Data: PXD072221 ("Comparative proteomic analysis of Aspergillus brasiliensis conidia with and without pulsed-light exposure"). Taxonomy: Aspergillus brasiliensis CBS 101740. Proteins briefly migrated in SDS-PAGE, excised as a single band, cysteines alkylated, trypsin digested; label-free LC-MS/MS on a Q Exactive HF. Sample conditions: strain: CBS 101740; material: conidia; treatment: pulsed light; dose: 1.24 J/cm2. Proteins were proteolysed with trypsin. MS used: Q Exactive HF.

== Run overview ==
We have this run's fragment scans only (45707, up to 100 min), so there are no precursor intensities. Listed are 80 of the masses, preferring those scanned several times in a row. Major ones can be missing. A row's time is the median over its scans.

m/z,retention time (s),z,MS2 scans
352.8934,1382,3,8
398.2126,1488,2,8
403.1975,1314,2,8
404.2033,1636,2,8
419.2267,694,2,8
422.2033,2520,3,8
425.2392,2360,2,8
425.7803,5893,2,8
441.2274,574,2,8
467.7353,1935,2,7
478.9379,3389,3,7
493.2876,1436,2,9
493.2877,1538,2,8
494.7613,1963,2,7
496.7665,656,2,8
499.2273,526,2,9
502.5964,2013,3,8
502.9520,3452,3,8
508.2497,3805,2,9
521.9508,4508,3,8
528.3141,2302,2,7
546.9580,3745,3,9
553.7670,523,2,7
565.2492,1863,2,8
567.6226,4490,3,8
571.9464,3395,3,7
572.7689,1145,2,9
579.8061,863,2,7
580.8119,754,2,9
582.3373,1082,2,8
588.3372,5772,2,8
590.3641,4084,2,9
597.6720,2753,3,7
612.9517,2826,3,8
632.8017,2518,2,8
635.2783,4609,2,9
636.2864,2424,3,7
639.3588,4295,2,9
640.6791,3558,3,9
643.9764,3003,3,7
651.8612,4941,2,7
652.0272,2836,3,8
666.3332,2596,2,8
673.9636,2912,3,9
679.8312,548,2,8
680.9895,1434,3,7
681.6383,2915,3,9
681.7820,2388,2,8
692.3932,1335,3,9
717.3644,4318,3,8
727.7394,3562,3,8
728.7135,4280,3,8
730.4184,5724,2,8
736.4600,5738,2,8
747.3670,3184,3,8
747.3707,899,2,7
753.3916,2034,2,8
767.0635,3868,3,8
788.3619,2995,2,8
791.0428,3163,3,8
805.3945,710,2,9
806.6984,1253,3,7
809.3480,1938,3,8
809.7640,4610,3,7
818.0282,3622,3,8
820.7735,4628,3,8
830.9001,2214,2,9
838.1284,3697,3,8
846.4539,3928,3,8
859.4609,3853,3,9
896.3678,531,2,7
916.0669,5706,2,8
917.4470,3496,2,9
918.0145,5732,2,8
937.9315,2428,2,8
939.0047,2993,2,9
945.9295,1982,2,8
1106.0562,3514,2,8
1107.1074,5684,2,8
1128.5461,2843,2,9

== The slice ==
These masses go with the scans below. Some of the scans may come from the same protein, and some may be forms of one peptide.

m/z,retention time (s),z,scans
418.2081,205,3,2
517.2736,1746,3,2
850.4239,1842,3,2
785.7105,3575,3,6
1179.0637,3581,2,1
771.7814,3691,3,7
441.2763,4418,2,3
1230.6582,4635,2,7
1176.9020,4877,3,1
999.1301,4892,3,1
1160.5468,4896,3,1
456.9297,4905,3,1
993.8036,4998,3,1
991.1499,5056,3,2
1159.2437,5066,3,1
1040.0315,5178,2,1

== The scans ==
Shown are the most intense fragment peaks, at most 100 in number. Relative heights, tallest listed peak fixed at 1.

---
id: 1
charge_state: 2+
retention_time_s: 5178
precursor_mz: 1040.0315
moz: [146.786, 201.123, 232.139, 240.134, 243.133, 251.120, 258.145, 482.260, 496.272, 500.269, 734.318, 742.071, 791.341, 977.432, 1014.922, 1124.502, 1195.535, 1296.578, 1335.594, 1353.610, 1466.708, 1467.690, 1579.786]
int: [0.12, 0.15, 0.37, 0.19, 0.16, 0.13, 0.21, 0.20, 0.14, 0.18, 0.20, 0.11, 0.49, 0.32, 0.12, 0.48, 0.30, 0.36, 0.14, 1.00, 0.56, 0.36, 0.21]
Peak labels:
int TV: 201.123
y2: 232.139
b3-H2O: 240.134
int LE: 243.133
b3: 258.145
b5-H2O: 482.260
b5: 500.269
y6: 734.318
y7: 791.341
y9: 977.432
y10: 1124.502
y11: 1195.535
y12: 1296.578
y13-H2O: 1335.594
y13: 1353.610
y14: 1466.708
y15: 1579.786
Candidate: GTVLEILGTAFSVGC[+57.0215]QVDGR
Chance of being right: 99%

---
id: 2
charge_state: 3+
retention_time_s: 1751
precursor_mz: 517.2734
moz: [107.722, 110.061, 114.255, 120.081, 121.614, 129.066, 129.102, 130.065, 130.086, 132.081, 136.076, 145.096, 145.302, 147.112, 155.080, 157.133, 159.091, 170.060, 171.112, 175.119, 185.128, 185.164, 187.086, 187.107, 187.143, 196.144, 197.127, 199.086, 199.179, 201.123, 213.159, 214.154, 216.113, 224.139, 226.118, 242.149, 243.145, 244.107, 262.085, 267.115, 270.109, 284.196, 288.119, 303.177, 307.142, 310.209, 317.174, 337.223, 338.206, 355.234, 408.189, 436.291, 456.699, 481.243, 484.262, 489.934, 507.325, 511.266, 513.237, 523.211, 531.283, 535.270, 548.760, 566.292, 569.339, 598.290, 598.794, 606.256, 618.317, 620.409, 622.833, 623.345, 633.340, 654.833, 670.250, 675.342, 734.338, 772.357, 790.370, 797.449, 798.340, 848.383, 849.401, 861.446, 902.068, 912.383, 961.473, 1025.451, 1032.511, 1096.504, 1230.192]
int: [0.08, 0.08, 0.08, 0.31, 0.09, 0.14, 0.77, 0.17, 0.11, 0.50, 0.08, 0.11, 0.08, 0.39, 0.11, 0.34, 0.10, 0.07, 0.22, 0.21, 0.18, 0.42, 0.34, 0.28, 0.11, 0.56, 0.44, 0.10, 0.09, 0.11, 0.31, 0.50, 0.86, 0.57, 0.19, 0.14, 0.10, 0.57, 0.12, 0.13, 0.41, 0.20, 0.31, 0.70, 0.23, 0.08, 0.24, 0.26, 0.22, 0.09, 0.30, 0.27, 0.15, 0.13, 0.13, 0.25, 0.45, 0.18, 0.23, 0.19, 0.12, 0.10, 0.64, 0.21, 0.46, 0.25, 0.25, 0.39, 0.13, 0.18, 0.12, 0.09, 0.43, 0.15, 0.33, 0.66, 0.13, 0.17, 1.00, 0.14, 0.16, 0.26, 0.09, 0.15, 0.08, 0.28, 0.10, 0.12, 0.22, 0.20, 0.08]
Peak labels:
y1-H2O: 129.102
y1-NH3: 130.086
y1: 147.112
a2: 214.154
b2-H2O: 224.139
b2: 242.149
int IVA: 284.196
y2: 307.142
b3-H2O: 337.223
b3-NH3: 338.206
b3: 355.234
y3: 408.189
b4-H2O: 436.291
y7^2: 456.699
y8-CH4SO^2: 481.243
b5-H2O: 507.325
precursor-H2O^3: 511.266
y8^2: 513.237
y4: 523.211
y9^2: 548.760
y10-CH4SO^2: 566.292
y10^2: 598.290
y10^2 13C: 598.794
y5-CH4SO: 606.256
b6-H2O: 620.409
y11-CH4SO^2: 622.833
y11^2: 654.833
y5: 670.250
y6: 798.340
y7-CH4SO: 848.383
y7: 912.383
y8-CH4SO: 961.473
y9-CH4SO: 1032.511
y9: 1096.504
Candidate: QLIVALNKM[+15.9949]DTC[+57.0215]K
Chance of being right: 99%

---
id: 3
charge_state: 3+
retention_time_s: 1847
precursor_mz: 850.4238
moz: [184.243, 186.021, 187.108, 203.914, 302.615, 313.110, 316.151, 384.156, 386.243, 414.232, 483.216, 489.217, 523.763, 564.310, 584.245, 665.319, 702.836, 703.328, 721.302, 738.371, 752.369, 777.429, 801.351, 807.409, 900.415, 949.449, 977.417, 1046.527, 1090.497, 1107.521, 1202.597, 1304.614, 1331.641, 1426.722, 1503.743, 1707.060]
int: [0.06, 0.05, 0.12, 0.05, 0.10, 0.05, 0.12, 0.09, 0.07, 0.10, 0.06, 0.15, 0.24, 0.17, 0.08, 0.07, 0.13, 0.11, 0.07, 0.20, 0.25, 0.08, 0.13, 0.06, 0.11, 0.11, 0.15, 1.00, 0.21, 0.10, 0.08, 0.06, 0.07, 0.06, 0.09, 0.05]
Peak labels:
b2: 187.108
b3: 316.151
int KEGV: 414.232
int PGDNV: 483.216
b8^2: 489.217
y10^2: 523.763
y5: 564.310
b5: 584.245
b11-H2O^2: 665.319
b12^2: 702.836
b6: 721.302
b13^2: 752.369
y7: 777.429
b8: 977.417
y10: 1046.527
b9: 1090.497
y12: 1202.597
y13: 1331.641
b13: 1503.743
Candidate: SVEMHHQQLKEGVPGDNVGFNVK
Chance of being right: 99%

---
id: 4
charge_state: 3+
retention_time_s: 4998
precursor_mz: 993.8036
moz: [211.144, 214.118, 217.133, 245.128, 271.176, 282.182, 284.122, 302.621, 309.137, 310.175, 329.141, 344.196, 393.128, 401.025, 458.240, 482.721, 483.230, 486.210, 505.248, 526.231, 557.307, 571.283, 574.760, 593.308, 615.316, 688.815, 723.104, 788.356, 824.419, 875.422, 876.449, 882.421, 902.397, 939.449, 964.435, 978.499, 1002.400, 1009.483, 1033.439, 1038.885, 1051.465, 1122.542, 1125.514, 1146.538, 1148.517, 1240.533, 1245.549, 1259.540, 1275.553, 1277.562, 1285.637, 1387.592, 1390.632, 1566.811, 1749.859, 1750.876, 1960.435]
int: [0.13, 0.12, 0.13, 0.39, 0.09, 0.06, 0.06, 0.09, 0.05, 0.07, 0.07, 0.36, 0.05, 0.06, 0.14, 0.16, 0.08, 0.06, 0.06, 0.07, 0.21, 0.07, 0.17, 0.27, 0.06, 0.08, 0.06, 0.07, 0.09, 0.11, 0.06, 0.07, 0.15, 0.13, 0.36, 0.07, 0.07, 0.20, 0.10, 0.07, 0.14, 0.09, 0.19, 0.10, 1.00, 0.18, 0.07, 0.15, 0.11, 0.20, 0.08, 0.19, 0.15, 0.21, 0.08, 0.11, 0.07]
Peak labels:
int PI: 211.144
b2: 214.118
int PF-CO: 217.133
int PF: 245.128
y2: 310.175
int VPF: 344.196
b4: 458.240
y7^2: 482.721
y8^2: 526.231
b5: 557.307
y9^2: 574.760
y4: 593.308
y7: 964.435
y8: 1051.465
y9: 1148.517
y10-H2O: 1259.540
y10: 1277.562
y11: 1390.632
Candidate: NVPFVPISGFNGDNMLEPSPNC[+57.0215]PWYK
Chance of being right: 90%

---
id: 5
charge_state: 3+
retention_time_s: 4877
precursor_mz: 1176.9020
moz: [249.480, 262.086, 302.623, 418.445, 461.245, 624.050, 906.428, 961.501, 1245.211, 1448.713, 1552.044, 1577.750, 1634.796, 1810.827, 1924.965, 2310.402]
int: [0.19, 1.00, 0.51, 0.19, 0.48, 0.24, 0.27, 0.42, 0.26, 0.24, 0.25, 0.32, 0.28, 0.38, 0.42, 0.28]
Peak labels:
b2: 262.086
y4: 461.245
y9: 961.501
y31^2: 1577.750
y16-H2O: 1634.796
y18: 1810.827
Candidate: NM[+15.9949]ITGTSQADC[+57.0215]AILIIASGTGEFEAGISKDGQTR
Chance of being right: 60%

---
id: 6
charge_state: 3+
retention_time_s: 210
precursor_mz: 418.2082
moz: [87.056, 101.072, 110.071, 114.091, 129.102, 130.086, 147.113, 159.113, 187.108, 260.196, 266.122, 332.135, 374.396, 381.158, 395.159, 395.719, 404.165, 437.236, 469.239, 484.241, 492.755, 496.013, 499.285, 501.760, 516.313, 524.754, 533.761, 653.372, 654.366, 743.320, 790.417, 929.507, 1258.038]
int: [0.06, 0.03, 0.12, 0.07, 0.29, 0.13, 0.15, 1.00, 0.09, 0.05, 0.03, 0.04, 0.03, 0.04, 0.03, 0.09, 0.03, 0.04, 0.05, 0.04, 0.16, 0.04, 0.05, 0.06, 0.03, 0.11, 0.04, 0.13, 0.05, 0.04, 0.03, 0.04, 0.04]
Peak labels:
H immonium: 110.071
y1-H2O: 129.102
y1-NH3: 130.086
y1: 147.113
a2: 159.113
b2: 187.108
y2: 260.196
int HQ: 266.122
y6^2: 395.719
y7-CH4SO^2: 437.236
y7^2: 469.239
y4-NH3: 499.285
y8-CH4SO^2: 501.760
y4: 516.313
y8-H2O^2: 524.754
y8^2: 533.761
y5: 653.372
Candidate: SVEM[+15.9949]HHQQLK
Chance of being right: 99%

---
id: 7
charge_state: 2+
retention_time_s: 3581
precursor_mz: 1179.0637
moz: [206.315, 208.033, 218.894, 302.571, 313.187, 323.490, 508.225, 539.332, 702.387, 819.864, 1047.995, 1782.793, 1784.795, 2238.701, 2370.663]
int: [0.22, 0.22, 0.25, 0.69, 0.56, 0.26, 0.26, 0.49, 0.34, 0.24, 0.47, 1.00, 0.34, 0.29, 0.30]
Peak labels:
int PSK: 313.187
y5: 539.332
y6: 702.387
y18^2: 1047.995
y15: 1782.793
Candidate: M[+15.9949]IPSKPMC[+57.0215]VESFTEYPPLGR with an M+2 precursor
Chance of being right: 60%

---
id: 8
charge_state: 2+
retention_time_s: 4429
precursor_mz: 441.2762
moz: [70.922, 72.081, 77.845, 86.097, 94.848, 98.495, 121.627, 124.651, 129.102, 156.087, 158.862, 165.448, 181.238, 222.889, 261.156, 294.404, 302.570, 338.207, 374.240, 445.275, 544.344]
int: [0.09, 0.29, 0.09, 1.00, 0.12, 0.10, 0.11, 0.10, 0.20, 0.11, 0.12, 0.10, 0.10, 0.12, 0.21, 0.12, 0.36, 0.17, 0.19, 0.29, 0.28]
Peak labels:
V immonium: 72.081
L/I immonium: 86.097
y1-H2O: 129.102
y2: 261.156
b3: 338.207
y3: 374.240
y4: 445.275
y5: 544.344
Candidate: [-17.0265]-QLIVALNK
Chance of being right: 99%

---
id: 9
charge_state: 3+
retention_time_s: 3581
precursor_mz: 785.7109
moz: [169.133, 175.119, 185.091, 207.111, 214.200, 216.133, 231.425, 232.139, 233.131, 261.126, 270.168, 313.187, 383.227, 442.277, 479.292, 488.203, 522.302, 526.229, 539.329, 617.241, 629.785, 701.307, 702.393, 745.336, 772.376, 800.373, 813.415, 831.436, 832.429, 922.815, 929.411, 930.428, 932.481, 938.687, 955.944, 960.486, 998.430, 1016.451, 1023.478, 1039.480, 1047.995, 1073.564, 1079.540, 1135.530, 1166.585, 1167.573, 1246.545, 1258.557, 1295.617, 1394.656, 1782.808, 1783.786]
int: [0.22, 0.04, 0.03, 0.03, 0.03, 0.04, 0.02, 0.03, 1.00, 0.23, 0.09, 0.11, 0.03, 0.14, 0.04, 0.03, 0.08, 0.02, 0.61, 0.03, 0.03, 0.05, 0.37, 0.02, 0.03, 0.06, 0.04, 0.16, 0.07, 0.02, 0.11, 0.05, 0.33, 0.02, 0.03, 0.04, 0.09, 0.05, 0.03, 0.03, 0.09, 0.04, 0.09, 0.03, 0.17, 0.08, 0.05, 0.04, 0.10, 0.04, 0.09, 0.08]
Peak labels:
y1: 175.119
int PS: 185.091
int SK: 216.133
y2: 232.139
a2: 233.131
b2: 261.126
y5^2: 270.168
int PSK: 313.187
y4: 442.277
y5-NH3: 522.302
y5: 539.329
int PMC[+57.0215]VE: 617.241
b11-H2O^2: 629.785
int PSKPMC[+57.0215]: 701.307
y6: 702.393
y7-H2O: 813.415
y7: 831.436
y8: 932.481
y16^2: 955.944
y18-NH3^2: 1039.480
y18^2: 1047.995
y9: 1079.540
y10: 1166.585
b11-H2O: 1258.557
y11: 1295.617
y15: 1782.808
Candidate: M[+15.9949]IPSKPMC[+57.0215]VESFTEYPPLGR
Chance of being right: 99%

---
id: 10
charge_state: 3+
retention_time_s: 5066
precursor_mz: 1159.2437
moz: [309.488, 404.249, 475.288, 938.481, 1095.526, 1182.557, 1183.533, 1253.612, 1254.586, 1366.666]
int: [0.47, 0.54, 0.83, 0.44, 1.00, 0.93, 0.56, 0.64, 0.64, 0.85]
Peak labels:
y4: 404.249
y5: 475.288
y11: 1095.526
y12: 1182.557
y13: 1253.612
y14: 1366.666
Candidate: DFIKNM[+15.9949]ITGTSQADC[+57.0215]AILIIASGTGEFEAGISK with an M+1 precursor
Chance of being right: 55%

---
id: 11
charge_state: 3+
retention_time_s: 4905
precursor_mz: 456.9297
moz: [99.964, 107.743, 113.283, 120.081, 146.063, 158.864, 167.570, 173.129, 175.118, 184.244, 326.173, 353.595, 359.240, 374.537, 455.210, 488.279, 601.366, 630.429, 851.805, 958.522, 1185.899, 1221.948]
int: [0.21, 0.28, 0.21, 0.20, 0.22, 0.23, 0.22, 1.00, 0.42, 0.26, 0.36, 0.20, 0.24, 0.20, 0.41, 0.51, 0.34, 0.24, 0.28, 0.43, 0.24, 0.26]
Peak labels:
a2: 173.129
y1: 175.118
int PLD: 326.173
y3: 359.240
int PLDE: 455.210
y4: 488.279
y5: 601.366
y8: 958.522
Candidate: SIPLDEIIEIAR
Chance of being right: 90%

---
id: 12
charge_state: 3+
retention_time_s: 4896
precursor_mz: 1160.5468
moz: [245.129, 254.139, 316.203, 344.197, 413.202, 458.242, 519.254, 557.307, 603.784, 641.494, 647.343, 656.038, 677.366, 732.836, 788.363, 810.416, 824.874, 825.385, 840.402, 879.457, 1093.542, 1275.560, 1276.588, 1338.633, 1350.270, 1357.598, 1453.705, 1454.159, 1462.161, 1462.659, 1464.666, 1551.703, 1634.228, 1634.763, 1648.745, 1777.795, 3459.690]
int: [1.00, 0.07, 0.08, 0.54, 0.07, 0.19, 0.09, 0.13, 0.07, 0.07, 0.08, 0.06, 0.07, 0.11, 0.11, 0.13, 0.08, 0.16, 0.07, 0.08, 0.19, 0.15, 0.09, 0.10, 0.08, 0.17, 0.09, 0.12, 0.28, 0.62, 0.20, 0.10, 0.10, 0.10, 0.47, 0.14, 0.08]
Against scan 4, this peptide measures about 500.23 Da heavier. The peaks in common include that scan's b4 and b5. Shifted by that mass, divided by the ion's charge: scan 4's y2 to 810.416 (y6 here), y4 to 1093.542 (y8 here), y7 to 1464.666 (y11 here), y7^2 to 732.836 (y11^2 here), y8 to 1551.703 (y12 here).
Peak labels:
int VPF: 344.197
b4: 458.242
y4: 519.254
b5: 557.307
y5: 647.343
y11^2: 732.836
y6: 810.416
y13^2: 824.874
y8: 1093.542
y25^2: 1462.161
y25^2 13C: 1462.659
y11: 1464.666
y12: 1551.703
y13: 1648.745
y14: 1777.795
Candidate: NVPFVPISGFNGDNMLEPSPNC[+57.0215]PWYKGWEK
Chance of being right: 90%

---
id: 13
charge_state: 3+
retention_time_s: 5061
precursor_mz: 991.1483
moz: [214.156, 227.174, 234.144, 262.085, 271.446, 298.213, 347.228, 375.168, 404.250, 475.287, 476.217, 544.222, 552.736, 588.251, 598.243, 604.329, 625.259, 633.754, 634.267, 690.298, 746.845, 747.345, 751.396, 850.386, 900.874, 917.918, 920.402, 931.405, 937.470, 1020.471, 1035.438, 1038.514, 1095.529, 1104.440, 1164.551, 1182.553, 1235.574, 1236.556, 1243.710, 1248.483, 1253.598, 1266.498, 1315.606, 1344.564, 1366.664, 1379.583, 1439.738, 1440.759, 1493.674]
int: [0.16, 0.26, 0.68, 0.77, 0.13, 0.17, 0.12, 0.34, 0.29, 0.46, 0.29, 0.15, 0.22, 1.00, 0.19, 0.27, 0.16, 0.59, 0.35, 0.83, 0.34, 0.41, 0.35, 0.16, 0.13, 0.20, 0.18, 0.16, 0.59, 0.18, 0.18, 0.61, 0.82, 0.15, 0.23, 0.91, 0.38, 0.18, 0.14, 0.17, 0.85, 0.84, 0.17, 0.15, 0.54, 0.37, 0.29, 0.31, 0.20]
Peak labels:
int IL: 227.174
y2: 234.144
b2: 262.085
int AIL: 298.213
y3: 347.228
b3: 375.168
y4: 404.250
y5: 475.287
b4: 476.217
y6: 604.329
y7: 751.396
b9: 920.402
y9: 937.470
b10: 1035.438
y10: 1038.514
y11: 1095.529
y12-H2O: 1164.551
y12: 1182.553
y13-H2O: 1235.574
b12-H2O: 1248.483
y13: 1253.598
b12: 1266.498
b13: 1379.583
Candidate: NM[+15.9949]ITGTSQADC[+57.0215]AILIIASGTGEFEAGISK
Chance of being right: 99%

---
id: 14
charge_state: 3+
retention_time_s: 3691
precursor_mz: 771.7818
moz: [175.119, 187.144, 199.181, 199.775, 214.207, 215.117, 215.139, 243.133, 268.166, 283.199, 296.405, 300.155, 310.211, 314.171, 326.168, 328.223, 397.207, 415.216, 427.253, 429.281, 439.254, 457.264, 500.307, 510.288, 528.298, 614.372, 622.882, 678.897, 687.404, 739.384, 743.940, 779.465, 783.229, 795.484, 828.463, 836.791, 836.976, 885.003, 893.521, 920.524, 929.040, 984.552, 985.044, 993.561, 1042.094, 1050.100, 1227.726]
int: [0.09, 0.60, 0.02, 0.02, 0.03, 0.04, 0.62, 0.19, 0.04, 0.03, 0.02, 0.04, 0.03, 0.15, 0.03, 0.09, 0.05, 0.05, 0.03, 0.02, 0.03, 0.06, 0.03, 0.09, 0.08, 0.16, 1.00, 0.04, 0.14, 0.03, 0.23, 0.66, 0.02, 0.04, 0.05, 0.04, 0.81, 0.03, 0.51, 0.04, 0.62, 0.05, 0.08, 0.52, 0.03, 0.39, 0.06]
Peak labels:
y1: 175.119
a2: 187.144
b2: 215.139
int LE: 243.133
int AID: 300.155
b3-H2O: 310.211
int LEA: 314.171
b3: 328.223
int LLEA: 427.253
b4-H2O: 439.254
b4: 457.264
a5: 500.307
b5-H2O: 510.288
b5: 528.298
y11-NH3^2: 614.372
y11^2: 622.882
y12-NH3^2: 678.897
y12^2: 687.404
y13^2: 743.940
y14^2: 779.465
y7: 795.484
y15-NH3^2: 828.463
y15^2: 836.976
y16-NH3^2: 885.003
y16^2: 893.521
y17-NH3^2: 920.524
y17^2: 929.040
y18-H2O^2: 984.552
y18-NH3^2: 985.044
y18^2: 993.561
y19^2: 1050.100
y11-NH3: 1227.726
Candidate: TLLEAIDAIEPPVRPANKPLR
Chance of being right: 99%

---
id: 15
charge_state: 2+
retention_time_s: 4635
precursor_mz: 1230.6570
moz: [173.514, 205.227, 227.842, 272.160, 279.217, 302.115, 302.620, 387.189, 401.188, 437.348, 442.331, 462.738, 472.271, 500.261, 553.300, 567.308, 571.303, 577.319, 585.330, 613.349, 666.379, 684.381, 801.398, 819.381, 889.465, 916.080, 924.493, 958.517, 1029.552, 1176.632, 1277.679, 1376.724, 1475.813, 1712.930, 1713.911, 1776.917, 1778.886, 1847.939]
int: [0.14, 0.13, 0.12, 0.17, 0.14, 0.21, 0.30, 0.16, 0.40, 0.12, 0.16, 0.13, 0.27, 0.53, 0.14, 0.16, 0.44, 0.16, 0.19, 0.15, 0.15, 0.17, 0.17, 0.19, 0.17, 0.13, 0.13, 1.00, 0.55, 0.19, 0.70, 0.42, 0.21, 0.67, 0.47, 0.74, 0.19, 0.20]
Peak labels:
int TGI: 272.160
int PGM[+15.9949]: 302.115
b4: 387.189
int PGM[+15.9949]V: 401.188
y5: 577.319
b6: 613.349
b7-H2O: 666.379
b7: 684.381
y18^2: 924.493
y9: 958.517
y10: 1029.552
y11: 1176.632
y12: 1277.679
y13: 1376.724
y14: 1475.813
y17-CH4SO: 1712.930
y17: 1776.917
y18: 1847.939
Candidate: VETGIIAPGM[+15.9949]VVTFAPANVTTEVK
Chance of being right: 90%

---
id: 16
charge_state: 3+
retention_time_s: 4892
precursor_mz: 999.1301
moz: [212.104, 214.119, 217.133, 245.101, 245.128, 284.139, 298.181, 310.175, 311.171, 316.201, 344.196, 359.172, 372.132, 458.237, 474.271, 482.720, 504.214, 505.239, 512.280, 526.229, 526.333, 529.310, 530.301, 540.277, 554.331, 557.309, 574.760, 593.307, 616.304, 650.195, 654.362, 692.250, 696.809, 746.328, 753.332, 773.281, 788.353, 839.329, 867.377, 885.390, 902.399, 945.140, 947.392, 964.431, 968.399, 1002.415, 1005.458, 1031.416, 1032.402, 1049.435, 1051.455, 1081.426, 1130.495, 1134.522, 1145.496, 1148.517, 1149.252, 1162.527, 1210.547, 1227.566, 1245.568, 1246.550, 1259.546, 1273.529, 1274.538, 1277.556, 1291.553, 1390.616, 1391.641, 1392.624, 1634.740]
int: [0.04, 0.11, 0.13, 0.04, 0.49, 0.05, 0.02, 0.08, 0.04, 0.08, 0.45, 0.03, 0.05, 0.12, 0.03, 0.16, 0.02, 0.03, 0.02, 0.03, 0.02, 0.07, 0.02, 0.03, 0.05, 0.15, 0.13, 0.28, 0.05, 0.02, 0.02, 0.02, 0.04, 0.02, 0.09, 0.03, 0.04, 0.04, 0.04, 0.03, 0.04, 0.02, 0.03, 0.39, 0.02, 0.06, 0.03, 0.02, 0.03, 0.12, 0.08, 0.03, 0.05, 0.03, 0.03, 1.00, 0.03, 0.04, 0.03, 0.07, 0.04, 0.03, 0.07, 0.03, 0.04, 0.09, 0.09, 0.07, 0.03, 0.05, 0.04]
Compared with scan 4, the neutral mass is about 15.98 Da heavier. The peaks in common include scan 4's y4, y7, y7^2, y8, y8^2, y9, y9^2 and y10.
Peak labels:
int PN: 212.104
b2: 214.119
int PF-CO: 217.133
int PF: 245.128
int PW: 284.139
y2: 310.175
b3: 311.171
int VPF: 344.196
int PNC[+57.0215]: 372.132
b4: 458.237
y7^2: 482.720
int NM[+15.9949]LE: 504.214
y8^2: 526.229
a5: 529.310
b5-NH3: 540.277
int PFVPI: 554.331
b5: 557.309
y9^2: 574.760
y4: 593.307
int PISGFN: 616.304
b6: 654.362
y5: 753.332
y6: 867.377
y7-NH3: 947.392
y7: 964.431
y8: 1051.455
y9-H2O: 1130.495
y9: 1148.517
y10-H2O: 1259.546
y10: 1277.556
y24^2: 1391.641
Candidate: NVPFVPISGFNGDNM[+15.9949]LEPSPNC[+57.0215]PWYK
Chance of being right: 99%

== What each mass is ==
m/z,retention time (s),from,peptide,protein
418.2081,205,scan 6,SVEM[+15.9949]HHQQLK,Elongation factor 1-alpha (A0A1L9UG37)
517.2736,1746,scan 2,QLIVALNKM[+15.9949]DTC[+57.0215]K,Elongation factor 1-alpha (A0A1L9UG37)
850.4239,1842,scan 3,SVEMHHQQLKEGVPGDNVGFNVK,Elongation factor 1-alpha (A0A1L9UG37)
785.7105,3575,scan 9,M[+15.9949]IPSKPMC[+57.0215]VESFTEYPPLGR,Elongation factor 1-alpha (A0A1L9UG37)
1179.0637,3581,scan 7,M[+15.9949]IPSKPMC[+57.0215]VESFTEYPPLGR with an M+2 precursor (uncertain),"Elongation factor 1-alpha (A0A1L9UG37), if the peptide is right"
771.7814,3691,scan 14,TLLEAIDAIEPPVRPANKPLR,Elongation factor 1-alpha (A0A1L9UG37)
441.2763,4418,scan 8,[-17.0265]-QLIVALNK,Elongation factor 1-alpha (A0A1L9UG37)
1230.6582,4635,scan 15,VETGIIAPGM[+15.9949]VVTFAPANVTTEVK,Elongation factor 1-alpha (A0A1L9UG37)
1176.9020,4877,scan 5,NM[+15.9949]ITGTSQADC[+57.0215]AILIIASGTGEFEAGISKDGQTR (uncertain),"Elongation factor 1-alpha (A0A1L9UG37), if the peptide is right"
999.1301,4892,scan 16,NVPFVPISGFNGDNM[+15.9949]LEPSPNC[+57.0215]PWYK,Elongation factor 1-alpha (A0A1L9UG37)
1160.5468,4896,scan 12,NVPFVPISGFNGDNMLEPSPNC[+57.0215]PWYKGWEK,Elongation factor 1-alpha (A0A1L9UG37)
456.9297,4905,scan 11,SIPLDEIIEIAR,60S ribosomal protein L12 (A0A1L9UTF8)
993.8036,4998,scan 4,NVPFVPISGFNGDNMLEPSPNC[+57.0215]PWYK,Elongation factor 1-alpha (A0A1L9UG37)
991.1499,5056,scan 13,NM[+15.9949]ITGTSQADC[+57.0215]AILIIASGTGEFEAGISK,Elongation factor 1-alpha (A0A1L9UG37)
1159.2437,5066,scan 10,DFIKNM[+15.9949]ITGTSQADC[+57.0215]AILIIASGTGEFEAGISK with an M+1 precursor (uncertain),"Elongation factor 1-alpha (A0A1L9UG37), if the peptide is right"
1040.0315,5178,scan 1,GTVLEILGTAFSVGC[+57.0215]QVDGR,60S ribosomal protein L12 (A0A1L9UTF8)

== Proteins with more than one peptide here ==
- Scans 1 and 11: 2 peptides of 60S ribosomal protein L12 (ASPBRDRAFT_27974, A0A1L9UTF8). These scans cover residues 103-114 and 127-146 of its 184 residues.
- Scans 2, 3, 4, 6, 8, 9, 12, 13, 14, 15 and 16: 10 peptides of Elongation factor 1-alpha (ASPBRDRAFT_180763, A0A1L9UG37). These scans cover residues 102-130, 148-160, 186-215, 226-246, 266-312 and 403-422 of its 460 residues. Scans 5, 7 and 10 may belong here too.